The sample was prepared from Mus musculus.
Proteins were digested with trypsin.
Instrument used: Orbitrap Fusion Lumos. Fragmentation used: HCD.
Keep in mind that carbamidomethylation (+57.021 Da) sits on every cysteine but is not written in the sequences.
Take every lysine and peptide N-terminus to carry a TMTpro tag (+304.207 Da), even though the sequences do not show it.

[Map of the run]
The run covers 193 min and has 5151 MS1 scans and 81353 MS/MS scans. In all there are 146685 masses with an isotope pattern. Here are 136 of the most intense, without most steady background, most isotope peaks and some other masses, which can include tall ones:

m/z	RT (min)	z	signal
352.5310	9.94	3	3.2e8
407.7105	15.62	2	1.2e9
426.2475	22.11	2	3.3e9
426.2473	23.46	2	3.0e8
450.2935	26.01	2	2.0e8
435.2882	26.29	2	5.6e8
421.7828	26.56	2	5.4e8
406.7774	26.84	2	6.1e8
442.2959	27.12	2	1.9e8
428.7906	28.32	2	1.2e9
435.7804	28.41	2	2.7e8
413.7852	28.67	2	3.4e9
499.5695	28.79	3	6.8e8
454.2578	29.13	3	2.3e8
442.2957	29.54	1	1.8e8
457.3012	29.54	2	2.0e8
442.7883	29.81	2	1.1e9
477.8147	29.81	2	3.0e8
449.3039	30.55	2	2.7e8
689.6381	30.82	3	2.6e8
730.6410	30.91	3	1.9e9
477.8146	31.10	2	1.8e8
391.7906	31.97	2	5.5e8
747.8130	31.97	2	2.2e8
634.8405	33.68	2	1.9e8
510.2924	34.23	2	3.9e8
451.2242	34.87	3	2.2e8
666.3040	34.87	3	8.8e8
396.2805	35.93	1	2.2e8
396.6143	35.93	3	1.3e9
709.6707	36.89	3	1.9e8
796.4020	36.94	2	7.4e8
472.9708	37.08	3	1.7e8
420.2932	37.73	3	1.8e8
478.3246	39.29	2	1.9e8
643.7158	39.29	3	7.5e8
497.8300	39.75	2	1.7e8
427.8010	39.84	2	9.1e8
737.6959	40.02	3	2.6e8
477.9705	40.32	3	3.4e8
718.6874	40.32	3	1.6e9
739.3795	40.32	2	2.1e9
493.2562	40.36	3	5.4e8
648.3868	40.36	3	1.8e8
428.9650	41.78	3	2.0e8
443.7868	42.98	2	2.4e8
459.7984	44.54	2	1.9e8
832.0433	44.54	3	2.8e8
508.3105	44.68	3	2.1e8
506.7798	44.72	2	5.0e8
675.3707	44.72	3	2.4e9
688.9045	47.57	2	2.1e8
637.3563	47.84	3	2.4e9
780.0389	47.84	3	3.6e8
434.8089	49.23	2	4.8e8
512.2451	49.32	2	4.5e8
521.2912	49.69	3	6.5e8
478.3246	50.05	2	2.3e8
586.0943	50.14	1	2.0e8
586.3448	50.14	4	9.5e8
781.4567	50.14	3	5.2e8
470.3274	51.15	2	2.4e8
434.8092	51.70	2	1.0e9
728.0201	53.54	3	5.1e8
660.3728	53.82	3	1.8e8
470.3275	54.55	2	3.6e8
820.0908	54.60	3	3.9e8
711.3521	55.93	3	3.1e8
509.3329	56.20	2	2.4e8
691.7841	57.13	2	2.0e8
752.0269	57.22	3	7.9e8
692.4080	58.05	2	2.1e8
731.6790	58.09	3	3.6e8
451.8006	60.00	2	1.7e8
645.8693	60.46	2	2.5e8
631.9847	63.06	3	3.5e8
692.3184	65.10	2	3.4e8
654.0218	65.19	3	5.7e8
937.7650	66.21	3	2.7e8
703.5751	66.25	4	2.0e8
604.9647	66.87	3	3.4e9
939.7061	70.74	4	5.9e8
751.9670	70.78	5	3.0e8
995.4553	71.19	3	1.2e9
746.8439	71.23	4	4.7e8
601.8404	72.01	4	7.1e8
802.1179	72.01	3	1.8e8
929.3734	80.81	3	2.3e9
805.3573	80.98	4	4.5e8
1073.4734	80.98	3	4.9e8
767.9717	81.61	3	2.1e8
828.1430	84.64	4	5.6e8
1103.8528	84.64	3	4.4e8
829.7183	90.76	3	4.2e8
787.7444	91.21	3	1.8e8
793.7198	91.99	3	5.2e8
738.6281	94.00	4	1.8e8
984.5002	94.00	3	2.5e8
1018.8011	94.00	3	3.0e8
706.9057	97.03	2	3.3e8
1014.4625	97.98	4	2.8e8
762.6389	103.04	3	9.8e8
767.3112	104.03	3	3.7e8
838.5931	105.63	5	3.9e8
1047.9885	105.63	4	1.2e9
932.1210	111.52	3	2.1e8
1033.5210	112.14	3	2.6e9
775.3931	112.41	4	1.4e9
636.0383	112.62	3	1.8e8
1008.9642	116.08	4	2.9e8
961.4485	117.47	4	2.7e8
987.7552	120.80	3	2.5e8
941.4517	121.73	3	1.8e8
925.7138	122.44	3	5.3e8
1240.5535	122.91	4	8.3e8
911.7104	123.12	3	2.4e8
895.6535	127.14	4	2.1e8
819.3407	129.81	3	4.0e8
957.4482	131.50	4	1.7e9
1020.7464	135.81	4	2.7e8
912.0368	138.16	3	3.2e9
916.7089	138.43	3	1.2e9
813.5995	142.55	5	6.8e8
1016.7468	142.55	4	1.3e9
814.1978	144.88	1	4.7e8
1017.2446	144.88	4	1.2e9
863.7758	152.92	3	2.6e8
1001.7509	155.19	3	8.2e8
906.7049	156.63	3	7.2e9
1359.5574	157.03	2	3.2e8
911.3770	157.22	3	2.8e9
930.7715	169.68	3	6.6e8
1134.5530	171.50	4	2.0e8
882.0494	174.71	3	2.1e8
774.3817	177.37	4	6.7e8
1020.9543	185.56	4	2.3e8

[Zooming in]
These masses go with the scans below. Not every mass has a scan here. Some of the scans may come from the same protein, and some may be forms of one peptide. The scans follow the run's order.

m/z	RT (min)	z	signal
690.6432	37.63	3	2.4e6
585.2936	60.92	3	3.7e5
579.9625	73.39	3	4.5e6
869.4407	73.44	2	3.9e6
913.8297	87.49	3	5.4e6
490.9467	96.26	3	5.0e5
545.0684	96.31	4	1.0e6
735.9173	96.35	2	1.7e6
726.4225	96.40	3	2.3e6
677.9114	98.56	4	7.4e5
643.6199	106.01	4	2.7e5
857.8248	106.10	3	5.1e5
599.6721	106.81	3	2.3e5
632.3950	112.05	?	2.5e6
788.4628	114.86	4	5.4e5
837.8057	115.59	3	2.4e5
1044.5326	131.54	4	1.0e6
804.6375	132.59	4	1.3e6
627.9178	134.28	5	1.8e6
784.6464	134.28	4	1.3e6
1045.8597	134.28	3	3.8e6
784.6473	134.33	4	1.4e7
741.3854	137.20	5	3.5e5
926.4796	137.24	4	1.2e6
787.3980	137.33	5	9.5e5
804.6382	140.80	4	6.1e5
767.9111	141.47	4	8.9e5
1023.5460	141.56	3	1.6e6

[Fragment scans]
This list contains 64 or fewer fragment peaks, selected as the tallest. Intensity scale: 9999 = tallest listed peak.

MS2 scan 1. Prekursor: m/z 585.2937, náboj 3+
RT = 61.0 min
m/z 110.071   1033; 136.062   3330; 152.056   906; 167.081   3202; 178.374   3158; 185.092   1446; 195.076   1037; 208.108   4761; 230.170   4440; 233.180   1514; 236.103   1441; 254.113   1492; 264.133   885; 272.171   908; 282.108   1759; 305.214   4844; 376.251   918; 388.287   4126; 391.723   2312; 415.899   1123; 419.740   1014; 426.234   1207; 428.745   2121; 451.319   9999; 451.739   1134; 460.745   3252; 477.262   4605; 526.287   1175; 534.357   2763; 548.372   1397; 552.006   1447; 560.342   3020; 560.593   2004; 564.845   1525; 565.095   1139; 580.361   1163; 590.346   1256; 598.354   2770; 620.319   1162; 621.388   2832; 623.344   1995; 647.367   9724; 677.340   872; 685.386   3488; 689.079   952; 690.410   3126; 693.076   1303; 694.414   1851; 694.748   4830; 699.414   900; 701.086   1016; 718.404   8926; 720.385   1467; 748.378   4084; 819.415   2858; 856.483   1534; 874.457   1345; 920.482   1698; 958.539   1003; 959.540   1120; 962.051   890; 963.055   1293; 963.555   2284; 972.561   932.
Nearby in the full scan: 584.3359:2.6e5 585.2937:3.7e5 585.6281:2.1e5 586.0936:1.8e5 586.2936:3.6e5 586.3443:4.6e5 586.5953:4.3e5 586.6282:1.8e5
Labelled peaks: y1 +K = 451.32; y2 +M(ox) = 598.35; y3 +S = 685.39; y4 2+ +P = 391.72; b2 +GD = 477.26; b3 +L = 590.35; b4 +G = 647.37; b5 +A = 718.40; y2-CH4SO = 534.36; y3-CH4SO = 621.39; y5-H3PO4 2+ = 426.23; b7-H3PO4 = 874.46; a5 = 690.41; tag ion = 305.21
First choice: GDLGASS(ph)PSM(ox)K
Chance of being right: 0.90
Other contenders: GDLGAS(ph)SPSM(ox)K, 0.05
Protein: AHNAK nucleoprotein (Ahnak, E9Q616)

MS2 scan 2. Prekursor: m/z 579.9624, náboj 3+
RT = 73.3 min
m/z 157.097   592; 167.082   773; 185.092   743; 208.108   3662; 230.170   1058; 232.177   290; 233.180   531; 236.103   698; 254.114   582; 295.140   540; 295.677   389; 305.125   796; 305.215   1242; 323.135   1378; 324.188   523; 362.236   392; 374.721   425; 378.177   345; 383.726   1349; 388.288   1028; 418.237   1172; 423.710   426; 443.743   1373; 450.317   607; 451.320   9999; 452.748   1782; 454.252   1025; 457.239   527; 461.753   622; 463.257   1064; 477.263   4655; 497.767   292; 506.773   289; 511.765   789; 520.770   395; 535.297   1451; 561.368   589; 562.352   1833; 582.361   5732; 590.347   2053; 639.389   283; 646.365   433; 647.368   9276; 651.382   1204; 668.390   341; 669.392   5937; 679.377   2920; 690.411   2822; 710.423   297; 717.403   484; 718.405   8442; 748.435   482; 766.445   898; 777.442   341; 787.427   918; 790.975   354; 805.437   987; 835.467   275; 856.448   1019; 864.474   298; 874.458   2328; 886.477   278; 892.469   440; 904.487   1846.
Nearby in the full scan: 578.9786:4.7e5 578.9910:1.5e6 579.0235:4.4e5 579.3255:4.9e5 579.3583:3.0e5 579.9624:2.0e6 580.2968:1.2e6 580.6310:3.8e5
Compared with scan 1, this peptide measures about 15.99 Da lighter. Recurring here: scan 1's b2, b3, b4, b5 and y1. Shifted by that mass, divided by the ion's charge: that scan's y2 to 582.36, y3 to 669.39, y4 2+ to 383.73.
Labelled peaks: y1 +K = 451.32; y2 +M = 582.36; y3 +S = 669.39; y4 +P = 766.45; y4 2+ = 383.73; b1 +G = 362.24; b2 +D = 477.26; b3 +L = 590.35; b4 +G = 647.37; b5 +A = 718.41; b6 +S = 805.44; y3-H2O = 651.38; y4-H2O = 748.44; y4-H2O 2+ = 374.72; y5-H3PO4 = 835.47; y5-H3PO4 2+ = 418.24; y6-H3PO4 2+ = 461.75; b6-H2O = 787.43; b7-H3PO4 = 874.46; a3 = 562.35; a5 = 690.41; a6 = 777.44; internal PS-CO = 157.10; internal PS-H2O = 167.08; internal PS = 185.09; tag ion = 305.22
First choice: GDLGASS(ph)PSMK
Chance of being right: 0.85
Other contenders: GDLGASSPS(ph)MK, 0.15
Protein: AHNAK nucleoprotein (Ahnak, E9Q616)

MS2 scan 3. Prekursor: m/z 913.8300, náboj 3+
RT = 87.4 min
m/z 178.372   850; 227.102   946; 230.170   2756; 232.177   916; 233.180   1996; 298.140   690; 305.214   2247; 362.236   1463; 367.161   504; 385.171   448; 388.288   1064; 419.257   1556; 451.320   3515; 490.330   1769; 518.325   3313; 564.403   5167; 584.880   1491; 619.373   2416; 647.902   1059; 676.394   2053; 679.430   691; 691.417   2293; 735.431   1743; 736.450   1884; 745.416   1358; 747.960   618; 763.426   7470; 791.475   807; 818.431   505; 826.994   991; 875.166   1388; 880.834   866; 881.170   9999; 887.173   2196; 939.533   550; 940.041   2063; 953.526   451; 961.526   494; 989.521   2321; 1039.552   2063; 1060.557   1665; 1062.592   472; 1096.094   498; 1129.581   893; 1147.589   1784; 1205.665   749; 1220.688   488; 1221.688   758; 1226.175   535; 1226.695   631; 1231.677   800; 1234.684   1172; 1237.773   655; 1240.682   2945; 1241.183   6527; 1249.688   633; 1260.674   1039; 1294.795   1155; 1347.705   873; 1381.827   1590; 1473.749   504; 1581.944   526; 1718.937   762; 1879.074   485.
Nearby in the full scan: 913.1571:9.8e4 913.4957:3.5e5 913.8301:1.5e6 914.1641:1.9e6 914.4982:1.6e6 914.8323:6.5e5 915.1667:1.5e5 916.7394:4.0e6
Labelled peaks: y1 +K = 451.32; y2 +L = 564.40; y3 +D = 679.43; y4 +G = 736.45; y5 2+ +K = 584.88; b1 +G = 362.24; b2 +G = 419.26; b3 +V = 518.33; b4 +T = 619.37; b5 +G = 676.39; b6 +S = 763.43; b8 +PE = 989.52; b9 +A = 1060.56; b10 +S = 1147.59; b11 +I = 1260.67; b12 +S = 1347.71; y6-H3PO4 = 1237.77; y7-H3PO4 = 1294.80; y7-H3PO4 2+ = 647.90; y8-H3PO4 = 1381.83; y8-H3PO4 2+ = 691.42; y9-H3PO4 2+ = 747.96; y10-H3PO4 = 1581.94; y10-H3PO4 2+ = 791.48; y11-H3PO4 2+ = 826.99; y13-H3PO4 = 1879.07; y13-H3PO4 2+ = 940.04; y16-H3PO4 2+ = 1062.59; b6-H2O = 745.42; b10-H2O = 1129.58; b14-H3PO4 = 1473.75; b15-H3PO4 2+ = 953.53; b17-H3PO4 2+ = 1039.55; b18-H3PO4 2+ = 1096.09; a3 = 490.33; a6 = 735.43; a8 = 961.53; parent-H3PO4 3+ = 881.17; internal PE = 227.10; internal PEA = 298.14; internal SPEA = 385.17; tag ion = 305.21
First choice: GGVTGSPEASISGS(ph)KGDLK
Chance of being right: 0.99
Other contenders: none
Protein: AHNAK nucleoprotein (Ahnak, E9Q616)

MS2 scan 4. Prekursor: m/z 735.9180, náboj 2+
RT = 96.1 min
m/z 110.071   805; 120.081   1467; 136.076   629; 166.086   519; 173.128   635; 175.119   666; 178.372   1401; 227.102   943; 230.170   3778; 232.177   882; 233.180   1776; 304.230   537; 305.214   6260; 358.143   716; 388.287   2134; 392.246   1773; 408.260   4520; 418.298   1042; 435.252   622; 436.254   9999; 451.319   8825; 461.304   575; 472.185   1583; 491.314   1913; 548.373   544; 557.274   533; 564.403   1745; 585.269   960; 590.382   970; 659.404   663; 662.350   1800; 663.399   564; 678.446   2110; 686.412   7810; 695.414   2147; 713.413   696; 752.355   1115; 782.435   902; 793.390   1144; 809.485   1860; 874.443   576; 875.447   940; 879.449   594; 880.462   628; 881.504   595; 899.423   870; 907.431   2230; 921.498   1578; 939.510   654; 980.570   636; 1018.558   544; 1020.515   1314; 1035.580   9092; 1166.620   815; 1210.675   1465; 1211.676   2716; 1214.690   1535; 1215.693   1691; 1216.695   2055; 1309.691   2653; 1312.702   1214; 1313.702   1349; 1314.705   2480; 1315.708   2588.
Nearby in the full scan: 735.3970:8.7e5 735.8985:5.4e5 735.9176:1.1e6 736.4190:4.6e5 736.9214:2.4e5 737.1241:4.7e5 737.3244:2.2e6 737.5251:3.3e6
Labelled peaks: y1 +K = 451.32; y2 +I = 564.40; y3 +N = 678.45; y4 +M = 809.49; y6 +PE = 1035.58; b1 +M = 436.25; b3 +PE = 662.35; b4 +M = 793.39; b5 +N = 907.43; b6 +I = 1020.52; y5-NH3 = 921.50; y6-NH3 = 1018.56; a1 = 408.26; internal PEM = 358.14; internal PEMN = 472.19; internal PEMNI = 585.27; tag ion = 305.21
First choice: MPEMNIK
Chance of being right: 0.98
Other contenders: none
Protein: AHNAK nucleoprotein (Ahnak, E9Q616)

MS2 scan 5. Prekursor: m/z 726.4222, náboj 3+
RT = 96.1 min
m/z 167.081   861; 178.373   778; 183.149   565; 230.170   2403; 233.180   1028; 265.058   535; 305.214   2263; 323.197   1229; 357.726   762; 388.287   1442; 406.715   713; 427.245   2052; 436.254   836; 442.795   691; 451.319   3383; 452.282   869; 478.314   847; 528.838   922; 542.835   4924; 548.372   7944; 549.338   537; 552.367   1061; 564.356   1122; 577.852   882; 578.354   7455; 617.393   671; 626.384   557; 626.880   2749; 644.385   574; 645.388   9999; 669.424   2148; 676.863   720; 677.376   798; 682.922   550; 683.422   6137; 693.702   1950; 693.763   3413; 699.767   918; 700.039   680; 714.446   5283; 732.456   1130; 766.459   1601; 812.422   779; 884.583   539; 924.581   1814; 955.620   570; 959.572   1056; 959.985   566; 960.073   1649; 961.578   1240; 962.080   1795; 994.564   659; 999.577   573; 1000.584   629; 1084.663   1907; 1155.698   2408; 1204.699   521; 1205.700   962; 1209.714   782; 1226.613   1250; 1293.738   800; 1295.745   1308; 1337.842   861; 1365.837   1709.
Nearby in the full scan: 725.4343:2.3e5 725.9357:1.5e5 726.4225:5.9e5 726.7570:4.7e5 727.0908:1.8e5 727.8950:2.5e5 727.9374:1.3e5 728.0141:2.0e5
Labelled peaks: y1 +K = 451.32; y2 +P = 548.37; y4 +PS(ph) = 812.42; y4 2+ = 406.72; b1 +F = 452.28; b2 +K = 884.58; b2 2+ = 442.80; b3 +A = 955.62; b3 2+ = 478.31; b4 +E = 1084.66; b4 2+ = 542.84; b5 +A = 1155.70; b5 2+ = 578.35; b6 2+ +P = 626.88; b7 +L = 1365.84; b7 2+ = 683.42; y3-H3PO4 = 617.39; y4-H3PO4 = 714.45; y4-H3PO4 2+ = 357.73; y6-H3PO4 = 924.58; b9-H3PO4 2+ = 766.46; a7 = 1337.84; parent-H3PO4 3+ = 693.76; internal PS(ph) = 265.06; tag ion = 305.21
First choice: FKAEAPLPS(ph)PK
Chance of being right: 0.99
Other contenders: none
Protein: AHNAK nucleoprotein (Ahnak, E9Q616)

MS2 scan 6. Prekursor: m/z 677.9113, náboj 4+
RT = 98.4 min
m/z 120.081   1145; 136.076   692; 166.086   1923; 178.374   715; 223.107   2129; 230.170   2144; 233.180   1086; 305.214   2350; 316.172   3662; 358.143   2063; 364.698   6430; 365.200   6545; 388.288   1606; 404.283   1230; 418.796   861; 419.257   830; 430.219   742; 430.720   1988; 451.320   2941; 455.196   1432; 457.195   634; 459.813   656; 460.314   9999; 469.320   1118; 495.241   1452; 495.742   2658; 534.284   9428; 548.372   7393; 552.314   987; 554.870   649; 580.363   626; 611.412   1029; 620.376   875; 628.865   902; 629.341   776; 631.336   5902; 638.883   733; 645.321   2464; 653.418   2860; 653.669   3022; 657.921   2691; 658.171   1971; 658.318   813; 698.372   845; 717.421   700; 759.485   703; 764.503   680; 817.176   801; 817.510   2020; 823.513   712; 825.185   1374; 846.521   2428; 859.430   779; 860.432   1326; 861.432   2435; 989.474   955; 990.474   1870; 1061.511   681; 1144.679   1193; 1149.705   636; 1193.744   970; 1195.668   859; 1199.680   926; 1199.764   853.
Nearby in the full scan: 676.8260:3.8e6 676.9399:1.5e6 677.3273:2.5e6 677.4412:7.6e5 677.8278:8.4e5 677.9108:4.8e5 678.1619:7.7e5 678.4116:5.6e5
Labelled peaks: y1 +K = 451.32; y2 +P = 548.37; y4 2+ +QK = 554.87; y5 2+ +I = 611.41; y9 2+ = 846.52; b1 +V = 404.28; b2 2+ +K = 418.80; b3-H3PO4 2+ = 460.31; b6-H3PO4 2+ = 638.88; parent-H3PO4 4+ = 653.42; internal PEM = 358.14; tag ion = 305.21; parent-H3PO4 4+ 13C = 653.67
First choice: VKT(ph)PEMIIQKPK
Chance of being right: 0.99
Other contenders: none
Protein: AHNAK nucleoprotein (Ahnak, E9Q616)

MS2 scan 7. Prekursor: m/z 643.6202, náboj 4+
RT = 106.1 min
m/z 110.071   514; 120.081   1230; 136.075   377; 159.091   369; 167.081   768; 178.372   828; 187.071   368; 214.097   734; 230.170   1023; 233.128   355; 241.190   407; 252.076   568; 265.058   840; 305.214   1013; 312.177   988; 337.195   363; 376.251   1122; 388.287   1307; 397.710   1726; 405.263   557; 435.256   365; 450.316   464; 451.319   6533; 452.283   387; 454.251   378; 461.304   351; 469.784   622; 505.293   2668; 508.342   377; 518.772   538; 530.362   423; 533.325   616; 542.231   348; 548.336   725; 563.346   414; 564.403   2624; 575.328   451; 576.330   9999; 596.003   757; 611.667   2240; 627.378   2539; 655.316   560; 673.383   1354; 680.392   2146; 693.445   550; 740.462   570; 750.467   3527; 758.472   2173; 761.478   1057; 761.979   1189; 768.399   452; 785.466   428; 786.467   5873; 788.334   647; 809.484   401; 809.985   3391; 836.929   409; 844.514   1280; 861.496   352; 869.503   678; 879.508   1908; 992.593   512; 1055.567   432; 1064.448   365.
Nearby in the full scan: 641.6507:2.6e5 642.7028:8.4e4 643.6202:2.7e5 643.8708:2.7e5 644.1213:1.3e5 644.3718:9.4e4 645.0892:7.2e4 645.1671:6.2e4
Labelled peaks: y1 +K = 451.32; y2 +I = 564.40; y3 +E = 693.45; y4 +G = 750.47; y5 +E = 879.51; y6 +L = 992.59; y8 2+ +PK = 761.48; y10 3+ +PS(ph) = 596.00; b1 +A = 376.25; b2 +E = 505.29; b3 +A = 576.33; b4 +P = 673.38; b5 +L = 786.47; y5-H2O = 861.50; y10-H3PO4 2+ = 844.51; a3 = 548.34; a5 = 758.47; internal EG = 187.07; internal PS(ph) = 265.06; internal PK = 530.36; tag ion = 305.21; y8 2+ 13C = 761.98
First choice: AEAPLPS(ph)PKLEGEIK
Chance of being right: 0.99
Other contenders: none
Protein: AHNAK nucleoprotein (Ahnak, E9Q616)

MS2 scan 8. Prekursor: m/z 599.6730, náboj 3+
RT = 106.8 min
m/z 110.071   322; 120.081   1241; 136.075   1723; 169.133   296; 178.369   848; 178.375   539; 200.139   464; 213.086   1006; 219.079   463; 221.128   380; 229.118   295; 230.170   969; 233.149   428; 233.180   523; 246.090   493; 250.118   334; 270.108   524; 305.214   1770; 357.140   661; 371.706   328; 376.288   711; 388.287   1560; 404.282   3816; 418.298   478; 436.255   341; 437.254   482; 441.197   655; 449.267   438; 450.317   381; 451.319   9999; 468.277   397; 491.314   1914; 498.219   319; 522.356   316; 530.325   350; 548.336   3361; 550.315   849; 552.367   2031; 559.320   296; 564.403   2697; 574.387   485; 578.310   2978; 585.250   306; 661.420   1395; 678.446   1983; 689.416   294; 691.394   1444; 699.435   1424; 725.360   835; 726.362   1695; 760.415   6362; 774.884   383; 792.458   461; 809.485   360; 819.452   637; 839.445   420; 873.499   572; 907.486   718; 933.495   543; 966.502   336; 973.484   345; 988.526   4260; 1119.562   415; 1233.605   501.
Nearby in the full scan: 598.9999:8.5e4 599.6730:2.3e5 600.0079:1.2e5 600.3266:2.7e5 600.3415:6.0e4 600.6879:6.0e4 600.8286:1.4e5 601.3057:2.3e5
Labelled peaks: y1 +K = 451.32; y2 +L = 564.40; y3 +N = 678.45; y4 +M = 809.49; b1 +V = 404.28; b2 +S = 491.31; b3 +G = 548.34; b5 +PD = 760.42; b6 +L = 873.50; b7 +D = 988.53; b8 +M = 1119.56; b9 +N = 1233.61; y3-NH3 = 661.42; y4-NH3 = 792.46; y5-NH3 = 907.49; b3-H2O = 530.33; a1 = 376.29; internal PD = 213.09; internal DL = 229.12; internal MN = 246.09; internal GPD = 270.11; internal SGPD = 357.14; internal PDLD = 441.20; tag ion = 305.21
First choice: VSGPDLDMNLK
Chance of being right: 0.99
Other contenders: none
Protein: AHNAK nucleoprotein (Ahnak, E9Q616)

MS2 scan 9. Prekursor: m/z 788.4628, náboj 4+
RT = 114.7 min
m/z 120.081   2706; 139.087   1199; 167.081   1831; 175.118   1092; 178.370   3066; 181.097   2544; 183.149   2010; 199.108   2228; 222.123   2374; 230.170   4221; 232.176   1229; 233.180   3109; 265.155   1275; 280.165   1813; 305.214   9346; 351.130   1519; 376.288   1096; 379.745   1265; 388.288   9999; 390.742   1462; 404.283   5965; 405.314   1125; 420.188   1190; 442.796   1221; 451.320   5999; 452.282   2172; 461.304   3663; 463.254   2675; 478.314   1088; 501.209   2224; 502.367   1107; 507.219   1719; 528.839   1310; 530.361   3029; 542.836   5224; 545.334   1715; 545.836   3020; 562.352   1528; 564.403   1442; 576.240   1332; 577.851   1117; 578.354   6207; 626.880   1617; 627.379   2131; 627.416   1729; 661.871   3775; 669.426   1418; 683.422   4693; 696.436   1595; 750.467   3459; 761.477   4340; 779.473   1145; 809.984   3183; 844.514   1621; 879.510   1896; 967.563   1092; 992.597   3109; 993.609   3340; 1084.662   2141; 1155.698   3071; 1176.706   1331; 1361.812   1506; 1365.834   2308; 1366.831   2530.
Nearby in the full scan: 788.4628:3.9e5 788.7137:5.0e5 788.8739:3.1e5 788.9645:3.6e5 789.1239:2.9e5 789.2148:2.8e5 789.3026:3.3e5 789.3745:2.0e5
Compared with scan 7, the neutral mass is about 579.37 Da heavier. Recurring here: that scan's y1, y2, y4, y5, y6 and y8 2+. Shifted by that mass: that scan's b2 to 1084.66 (b4 here), b3 to 1155.70 (b5 here), b5 to 1365.83 (b7 here).
Labelled peaks: y1 +K = 451.32; y2 +I = 564.40; y4 +GE = 750.47; y5 +E = 879.51; y6 +L = 992.60; y8 2+ +PK = 761.48; b1 +F = 452.28; b2 2+ +K = 442.80; b3 2+ +A = 478.31; b4 +E = 1084.66; b4 2+ = 542.84; b5 +A = 1155.70; b5 2+ = 578.35; b6 2+ +P = 626.88; b7 +L = 1365.83; b7 2+ = 683.42; y10-H3PO4 2+ = 844.51; immonium F = 120.08; tag ion = 305.21; b6 2+ 13C = 627.38; b7 13C = 1366.83
First choice: FKAEAPLPS(ph)PKLEGEIK
Chance of being right: 0.99
Other contenders: none
Protein: AHNAK nucleoprotein (Ahnak, E9Q616)

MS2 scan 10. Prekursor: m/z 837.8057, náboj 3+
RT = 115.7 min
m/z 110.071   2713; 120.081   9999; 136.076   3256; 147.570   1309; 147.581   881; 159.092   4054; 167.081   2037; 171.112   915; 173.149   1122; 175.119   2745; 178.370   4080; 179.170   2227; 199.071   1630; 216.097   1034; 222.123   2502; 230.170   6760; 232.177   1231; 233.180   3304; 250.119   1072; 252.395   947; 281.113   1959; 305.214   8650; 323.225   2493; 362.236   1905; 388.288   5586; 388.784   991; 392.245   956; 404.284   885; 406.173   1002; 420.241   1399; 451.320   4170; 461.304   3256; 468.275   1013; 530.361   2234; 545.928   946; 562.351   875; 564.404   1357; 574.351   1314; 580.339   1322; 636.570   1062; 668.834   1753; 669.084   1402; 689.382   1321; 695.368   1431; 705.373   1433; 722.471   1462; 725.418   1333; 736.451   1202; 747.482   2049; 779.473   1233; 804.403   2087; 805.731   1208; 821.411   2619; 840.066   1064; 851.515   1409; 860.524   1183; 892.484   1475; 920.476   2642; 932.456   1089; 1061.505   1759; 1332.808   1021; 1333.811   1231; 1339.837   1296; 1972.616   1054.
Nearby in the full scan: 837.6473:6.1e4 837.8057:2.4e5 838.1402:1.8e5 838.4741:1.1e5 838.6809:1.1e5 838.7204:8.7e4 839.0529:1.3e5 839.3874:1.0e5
Labelled peaks: y1 +K = 451.32; y2 +L = 564.40; y4 +GT = 722.47; y5 +E = 851.52; y8 2+ +PKI = 747.48; b1 +G = 362.24; b3 +AF = 580.34; b4 +D = 695.37; b6-H3PO4 = 821.41; b7-H3PO4 = 920.48; b9-H3PO4 2+ = 725.42; immonium F = 120.08; tag ion = 305.21
First choice: GAFDGS(ph)VPKIEGTLK
Chance of being right: 0.99
Other contenders: none
Protein: AHNAK nucleoprotein (Ahnak, E9Q616)

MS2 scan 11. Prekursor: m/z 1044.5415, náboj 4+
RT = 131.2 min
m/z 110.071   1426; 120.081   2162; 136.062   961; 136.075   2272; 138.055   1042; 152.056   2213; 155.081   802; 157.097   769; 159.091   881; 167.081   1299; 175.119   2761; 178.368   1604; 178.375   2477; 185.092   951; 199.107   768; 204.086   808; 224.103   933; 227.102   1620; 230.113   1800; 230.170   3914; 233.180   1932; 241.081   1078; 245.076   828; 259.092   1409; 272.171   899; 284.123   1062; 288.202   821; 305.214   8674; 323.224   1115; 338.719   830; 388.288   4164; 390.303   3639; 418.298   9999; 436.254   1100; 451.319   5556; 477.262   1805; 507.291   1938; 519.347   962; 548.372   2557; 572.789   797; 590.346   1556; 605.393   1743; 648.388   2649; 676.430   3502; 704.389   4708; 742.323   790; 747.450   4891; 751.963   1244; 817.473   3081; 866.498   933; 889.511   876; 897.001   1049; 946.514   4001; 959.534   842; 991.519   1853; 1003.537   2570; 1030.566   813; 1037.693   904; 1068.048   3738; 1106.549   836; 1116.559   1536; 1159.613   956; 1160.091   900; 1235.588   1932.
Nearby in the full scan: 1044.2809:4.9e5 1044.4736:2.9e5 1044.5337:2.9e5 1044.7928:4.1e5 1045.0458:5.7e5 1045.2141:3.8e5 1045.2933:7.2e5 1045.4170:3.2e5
Labelled peaks: y1 +K = 451.32; y2 +P = 548.37; y3 +G = 605.39; y4 +K = 1037.69; y4 2+ = 519.35; b2 +GD = 477.26; b3 +I = 590.35; b4 +N = 704.39; b5 +I = 817.47; b6 +E = 946.51; b7 +G = 1003.54; y9-H3PO4 2+ = 751.96; internal EGP = 284.12; tag ion = 305.21
First choice: GDINIEGPSMNIEGPELNVECPEGS(ph)LKGPK as its M+2 isotope
Chance of being right: 0.75
Other contenders: GDINIEGPS(ph)MNIEGPELNVECPEGSLKGPK as its M+2 isotope, 0.15
Protein: AHNAK nucleoprotein (Ahnak, E9Q616)

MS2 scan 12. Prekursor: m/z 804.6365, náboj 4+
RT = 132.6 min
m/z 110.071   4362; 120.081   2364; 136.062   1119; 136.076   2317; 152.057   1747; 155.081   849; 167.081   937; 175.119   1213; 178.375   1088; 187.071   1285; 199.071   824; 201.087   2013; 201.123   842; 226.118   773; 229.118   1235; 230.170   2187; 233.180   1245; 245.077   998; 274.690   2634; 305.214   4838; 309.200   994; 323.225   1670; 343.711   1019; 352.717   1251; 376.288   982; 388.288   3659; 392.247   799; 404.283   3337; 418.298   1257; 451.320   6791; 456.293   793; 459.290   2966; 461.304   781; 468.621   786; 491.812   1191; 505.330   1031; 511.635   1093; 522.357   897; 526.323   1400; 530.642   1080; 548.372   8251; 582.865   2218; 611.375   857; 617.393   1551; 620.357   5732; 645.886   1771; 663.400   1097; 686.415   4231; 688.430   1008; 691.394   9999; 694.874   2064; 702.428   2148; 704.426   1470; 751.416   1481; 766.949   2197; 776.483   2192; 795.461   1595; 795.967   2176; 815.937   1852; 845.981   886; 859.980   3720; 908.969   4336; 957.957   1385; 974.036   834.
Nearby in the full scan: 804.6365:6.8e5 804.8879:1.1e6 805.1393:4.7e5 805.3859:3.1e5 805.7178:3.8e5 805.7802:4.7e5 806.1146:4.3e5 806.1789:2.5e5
Labelled peaks: y1 +K = 451.32; y2 +P = 548.37; y2 2+ = 274.69; b1 +S = 392.25; b3 2+ +SK = 456.29; b4 2+ +A = 491.81; b12 2+ = 957.96; y3-H3PO4 = 617.39; y3-H3PO4 2+ = 309.20; y4-H3PO4 = 704.43; y4-H3PO4 2+ = 352.72; b5-H3PO4 2+ = 526.32; b6-H3PO4 2+ = 582.87; b7-H3PO4 2+ = 611.38; b8-H3PO4 2+ = 694.87; b9-H3PO4 2+ = 751.42; b10-H3PO4 2+ = 815.94; b12-H3PO4 2+ = 908.97; tag ion = 305.21
First choice: SSKAS(ph)LGS(ph)LEGEVEAEASS(ph)PK
Chance of being right: 0.95
Other contenders: none
Protein: AHNAK nucleoprotein (Ahnak, E9Q616)

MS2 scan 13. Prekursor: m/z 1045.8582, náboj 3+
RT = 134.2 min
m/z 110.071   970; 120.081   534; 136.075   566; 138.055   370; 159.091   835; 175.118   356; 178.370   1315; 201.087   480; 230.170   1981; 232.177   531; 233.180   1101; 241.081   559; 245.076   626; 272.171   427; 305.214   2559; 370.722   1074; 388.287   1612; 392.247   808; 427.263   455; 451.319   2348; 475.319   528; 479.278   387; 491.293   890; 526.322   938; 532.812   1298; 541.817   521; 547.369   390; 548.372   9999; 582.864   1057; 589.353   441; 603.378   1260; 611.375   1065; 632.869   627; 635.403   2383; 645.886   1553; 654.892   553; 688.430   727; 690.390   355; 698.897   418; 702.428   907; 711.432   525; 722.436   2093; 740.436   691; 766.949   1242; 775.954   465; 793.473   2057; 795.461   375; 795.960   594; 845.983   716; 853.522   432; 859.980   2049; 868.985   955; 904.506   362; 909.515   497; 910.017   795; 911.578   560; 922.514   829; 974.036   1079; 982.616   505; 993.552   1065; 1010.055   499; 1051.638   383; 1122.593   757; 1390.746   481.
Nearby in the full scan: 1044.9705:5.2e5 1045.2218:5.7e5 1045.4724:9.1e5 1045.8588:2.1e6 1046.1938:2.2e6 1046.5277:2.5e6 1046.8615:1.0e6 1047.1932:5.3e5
Relative to scan 12, the neutral mass is about 79.96 Da lighter. The peaks in common include scan 12's b1, y1 and y2.
Labelled peaks: y1 +K = 451.32; y2 +P = 548.37; y3 +S = 635.40; y4 +S = 722.44; y5 +A = 793.47; y6 +E = 922.51; y7 +A = 993.55; y8 +E = 1122.59; b1 +S = 392.25; b2 +S = 479.28; b3 +K = 911.58; b4 +A = 982.62; y6-H2O = 904.51; b5-H3PO4 = 1051.64; b5-H3PO4 2+ = 526.32; b6-H3PO4 2+ = 582.86; b7-H3PO4 2+ = 611.38; internal EA = 201.09; tag ion = 305.21
First choice: SSKAS(ph)LGS(ph)LEGEVEAEASSPK
Chance of being right: 0.98
Other contenders: none
Protein: AHNAK nucleoprotein (Ahnak, E9Q616)

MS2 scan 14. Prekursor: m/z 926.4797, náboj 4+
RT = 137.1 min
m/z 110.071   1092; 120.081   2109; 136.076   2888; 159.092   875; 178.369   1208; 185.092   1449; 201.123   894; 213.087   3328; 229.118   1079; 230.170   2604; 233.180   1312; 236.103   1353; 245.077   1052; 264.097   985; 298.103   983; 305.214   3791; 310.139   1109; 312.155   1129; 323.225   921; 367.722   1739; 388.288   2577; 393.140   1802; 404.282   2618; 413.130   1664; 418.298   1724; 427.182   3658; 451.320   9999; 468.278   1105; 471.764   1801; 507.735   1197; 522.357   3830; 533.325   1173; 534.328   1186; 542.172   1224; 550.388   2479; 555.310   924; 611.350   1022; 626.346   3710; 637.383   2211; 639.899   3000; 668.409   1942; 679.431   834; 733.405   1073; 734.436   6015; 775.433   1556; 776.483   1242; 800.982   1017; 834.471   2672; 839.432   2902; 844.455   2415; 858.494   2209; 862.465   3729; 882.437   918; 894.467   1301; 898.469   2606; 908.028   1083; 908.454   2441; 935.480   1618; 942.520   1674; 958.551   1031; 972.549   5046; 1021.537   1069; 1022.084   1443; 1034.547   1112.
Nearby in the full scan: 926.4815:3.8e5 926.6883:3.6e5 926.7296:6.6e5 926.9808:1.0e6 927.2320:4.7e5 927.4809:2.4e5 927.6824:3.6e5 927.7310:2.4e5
Labelled peaks: y1 +K = 451.32; y2 +A = 522.36; y3 +D = 637.38; y4 +P = 734.44; y4 2+ = 367.72; y5 +C = 894.47; b1 +L = 418.30; b4 +EGE = 733.41; b6 2+ +LK = 639.90; b7 2+ +G = 668.41; b13 2+ = 1021.54; b10-H3PO4 2+ = 800.98; b11-H3PO4 2+ = 858.49; b11-H2O 2+ = 898.47; b12-H3PO4 2+ = 908.03; b13-H3PO4 2+ = 972.55; b14-H3PO4 2+ = 1022.08; internal VPD = 312.16; internal PDVD = 427.18; tag ion = 305.21
First choice: LEGELKGPS(ph)VDVEVPDVDLECPDAK
Chance of being right: 0.99
Other contenders: none
Protein: AHNAK nucleoprotein (Ahnak, E9Q616)

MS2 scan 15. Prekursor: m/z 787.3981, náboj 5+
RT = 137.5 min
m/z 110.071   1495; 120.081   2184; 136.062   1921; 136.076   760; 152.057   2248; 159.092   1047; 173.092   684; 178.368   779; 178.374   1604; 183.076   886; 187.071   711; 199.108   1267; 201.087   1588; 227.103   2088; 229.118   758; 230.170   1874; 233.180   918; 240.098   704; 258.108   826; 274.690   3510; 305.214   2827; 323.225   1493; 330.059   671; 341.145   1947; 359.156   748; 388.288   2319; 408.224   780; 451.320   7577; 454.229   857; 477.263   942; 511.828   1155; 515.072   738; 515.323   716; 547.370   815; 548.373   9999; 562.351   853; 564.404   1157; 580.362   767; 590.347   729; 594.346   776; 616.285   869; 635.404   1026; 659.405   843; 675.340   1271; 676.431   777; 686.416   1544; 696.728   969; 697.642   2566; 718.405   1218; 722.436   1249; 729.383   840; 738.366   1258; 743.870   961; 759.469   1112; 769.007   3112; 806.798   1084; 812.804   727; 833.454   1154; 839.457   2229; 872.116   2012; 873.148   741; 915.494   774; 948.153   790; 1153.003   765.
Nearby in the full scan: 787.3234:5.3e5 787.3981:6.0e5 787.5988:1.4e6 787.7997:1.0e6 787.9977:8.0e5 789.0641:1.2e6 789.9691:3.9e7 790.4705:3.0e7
Labelled peaks: y1 +K = 451.32; y2 +P = 548.37; y2 2+ = 274.69; y3 +S = 635.40; y4 +S = 722.44; b2 +GD = 477.26; b3 +L = 590.35; b4 2+ +K = 511.83; a3 = 562.35; internal AEAS = 359.16; tag ion = 305.21
First choice: GDLKSS(ph)KAS(ph)LGS(ph)LEGEVEAEASSPK
Chance of being right: 0.25
Other contenders: GDLKS(ph)S(ph)KAS(ph)LGSLEGEVEAEASSPK, 0.25; GDLKS(ph)SKAS(ph)LGS(ph)LEGEVEAEASSPK, 0.20; GDLKS(ph)S(ph)KASLGS(ph)LEGEVEAEASSPK, 0.15
Protein: AHNAK nucleoprotein (Ahnak, E9Q616), if the peptide is right

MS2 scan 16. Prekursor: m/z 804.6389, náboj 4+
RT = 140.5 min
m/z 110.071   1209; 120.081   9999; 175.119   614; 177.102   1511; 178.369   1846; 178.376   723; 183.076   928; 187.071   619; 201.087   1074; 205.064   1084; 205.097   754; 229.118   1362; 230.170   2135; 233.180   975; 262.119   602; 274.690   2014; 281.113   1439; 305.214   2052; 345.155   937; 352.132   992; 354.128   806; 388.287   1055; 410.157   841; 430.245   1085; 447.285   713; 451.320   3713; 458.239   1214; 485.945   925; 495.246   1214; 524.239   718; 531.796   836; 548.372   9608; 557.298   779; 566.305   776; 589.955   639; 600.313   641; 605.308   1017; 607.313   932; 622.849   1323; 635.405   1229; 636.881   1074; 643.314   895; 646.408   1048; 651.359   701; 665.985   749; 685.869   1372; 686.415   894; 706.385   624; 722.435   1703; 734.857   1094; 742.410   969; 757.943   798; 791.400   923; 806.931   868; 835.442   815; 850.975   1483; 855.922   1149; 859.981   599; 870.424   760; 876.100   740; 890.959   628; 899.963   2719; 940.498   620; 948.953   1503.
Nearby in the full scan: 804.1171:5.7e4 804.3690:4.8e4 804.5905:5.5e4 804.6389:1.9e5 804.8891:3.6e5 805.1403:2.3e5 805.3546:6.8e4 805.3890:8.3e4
Labelled peaks: y1 +K = 451.32; y2 +P = 548.37; y2 2+ = 274.69; y3 +S = 635.41; y4 +S = 722.44; b4 2+ = 531.80; b3-H3PO4 2+ = 447.29; b5-H3PO4 2+ = 566.31; b6-H3PO4 2+ = 622.85; b7-H3PO4 2+ = 651.36; b8-H3PO4 2+ = 734.86; b9-H3PO4 2+ = 791.40; b10-H3PO4 2+ = 855.92; b12-H3PO4 2+ = 948.95; tag ion = 305.21
First choice: SS(ph)KAS(ph)LGS(ph)LEGEVEAEASSPK
Chance of being right: 0.50
Other contenders: S(ph)SKAS(ph)LGS(ph)LEGEVEAEASSPK, 0.50
Protein: AHNAK nucleoprotein (Ahnak, E9Q616)

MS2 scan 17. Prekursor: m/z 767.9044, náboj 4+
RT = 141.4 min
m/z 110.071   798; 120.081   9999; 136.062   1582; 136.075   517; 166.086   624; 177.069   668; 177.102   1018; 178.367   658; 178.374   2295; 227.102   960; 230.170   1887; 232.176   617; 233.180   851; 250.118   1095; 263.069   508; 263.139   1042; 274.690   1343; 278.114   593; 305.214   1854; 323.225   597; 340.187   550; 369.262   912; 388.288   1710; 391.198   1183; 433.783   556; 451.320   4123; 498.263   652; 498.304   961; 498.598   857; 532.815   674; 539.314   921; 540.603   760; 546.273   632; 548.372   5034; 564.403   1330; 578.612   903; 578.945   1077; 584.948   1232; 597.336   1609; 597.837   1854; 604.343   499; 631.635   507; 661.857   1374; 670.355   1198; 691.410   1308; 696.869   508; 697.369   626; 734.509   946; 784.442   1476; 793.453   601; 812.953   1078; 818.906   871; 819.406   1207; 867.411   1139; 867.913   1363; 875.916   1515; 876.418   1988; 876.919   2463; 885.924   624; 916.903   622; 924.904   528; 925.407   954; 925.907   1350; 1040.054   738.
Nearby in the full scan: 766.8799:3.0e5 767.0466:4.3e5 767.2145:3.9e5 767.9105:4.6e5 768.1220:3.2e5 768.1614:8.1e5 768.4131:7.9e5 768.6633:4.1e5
Labelled peaks: y1 +K = 451.32; y2 +P = 548.37; y2 2+ = 274.69; y4 +NM = 793.45; b2 +FS = 539.31; b3 +M = 670.36; b7-H3PO4 2+ = 691.41; b9-H3PO4 2+ = 784.44; b10-H3PO4 2+ = 812.95; b14-H3PO4 2+ = 1040.05; internal PEL = 340.19; immonium F = 120.08; tag ion = 305.21
First choice: FSMPS(ph)LKGEGPELDVNMPK
Chance of being right: 0.99
Other contenders: none
Protein: AHNAK nucleoprotein (Ahnak, E9Q616)

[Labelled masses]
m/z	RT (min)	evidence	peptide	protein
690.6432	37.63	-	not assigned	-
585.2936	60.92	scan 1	GDLGASS(ph)PSM(ox)K (site uncertain)	Ahnak
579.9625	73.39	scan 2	GDLGASS(ph)PSMK (site uncertain)	Ahnak
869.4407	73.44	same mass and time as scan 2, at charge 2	GDLGASS(ph)PSMK (site uncertain)	Ahnak
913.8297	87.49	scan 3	GGVTGSPEASISGS(ph)KGDLK	Ahnak
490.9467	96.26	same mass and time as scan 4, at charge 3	MPEMNIK	Ahnak
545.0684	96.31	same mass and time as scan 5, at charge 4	FKAEAPLPS(ph)PK	Ahnak
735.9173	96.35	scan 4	MPEMNIK	Ahnak
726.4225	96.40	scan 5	FKAEAPLPS(ph)PK	Ahnak
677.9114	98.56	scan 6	VKT(ph)PEMIIQKPK	Ahnak
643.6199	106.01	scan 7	AEAPLPS(ph)PKLEGEIK	Ahnak
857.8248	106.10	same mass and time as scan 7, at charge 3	AEAPLPS(ph)PKLEGEIK	Ahnak
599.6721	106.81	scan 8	VSGPDLDMNLK	Ahnak
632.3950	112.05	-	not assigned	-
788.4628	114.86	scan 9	FKAEAPLPS(ph)PKLEGEIK	Ahnak
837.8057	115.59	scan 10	GAFDGS(ph)VPKIEGTLK	Ahnak
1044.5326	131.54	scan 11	GDINIEGPSMNIEGPELNVECPEGS(ph)LKGPK as its M+2 isotope (site uncertain)	Ahnak
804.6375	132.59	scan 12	SSKAS(ph)LGS(ph)LEGEVEAEASS(ph)PK	Ahnak
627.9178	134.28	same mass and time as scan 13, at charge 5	SSKAS(ph)LGS(ph)LEGEVEAEASSPK	Ahnak
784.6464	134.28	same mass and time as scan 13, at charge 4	SSKAS(ph)LGS(ph)LEGEVEAEASSPK	Ahnak
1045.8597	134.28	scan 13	SSKAS(ph)LGS(ph)LEGEVEAEASSPK	Ahnak
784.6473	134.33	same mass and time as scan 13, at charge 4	SSKAS(ph)LGS(ph)LEGEVEAEASSPK	Ahnak
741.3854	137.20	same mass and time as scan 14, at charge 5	LEGELKGPS(ph)VDVEVPDVDLECPDAK	Ahnak
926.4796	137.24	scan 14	LEGELKGPS(ph)VDVEVPDVDLECPDAK	Ahnak
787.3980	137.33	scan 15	GDLKSS(ph)KAS(ph)LGS(ph)LEGEVEAEASSPK (only a guess)	Ahnak, if the peptide is right
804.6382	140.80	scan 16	SS(ph)KAS(ph)LGS(ph)LEGEVEAEASSPK (site uncertain)	Ahnak
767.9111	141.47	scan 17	FSMPS(ph)LKGEGPELDVNMPK	Ahnak
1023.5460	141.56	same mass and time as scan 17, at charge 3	FSMPS(ph)LKGEGPELDVNMPK	Ahnak

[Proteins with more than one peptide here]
- Scans 1, 2, 3, 4, 5, 6, 7, 8, 9, 10, 11, 12, 13, 14, 16 and 17: 13 peptides of AHNAK nucleoprotein (Ahnak, E9Q616). These scans cover residues 494-505, 935-941, 1005-1023, 1992-2016, 3229-3258, 4643-4657, 4882-4898, 5077-5087, 5093-5103 and 5499-5538 of its 5656 residues. Scan 15 may belong here too.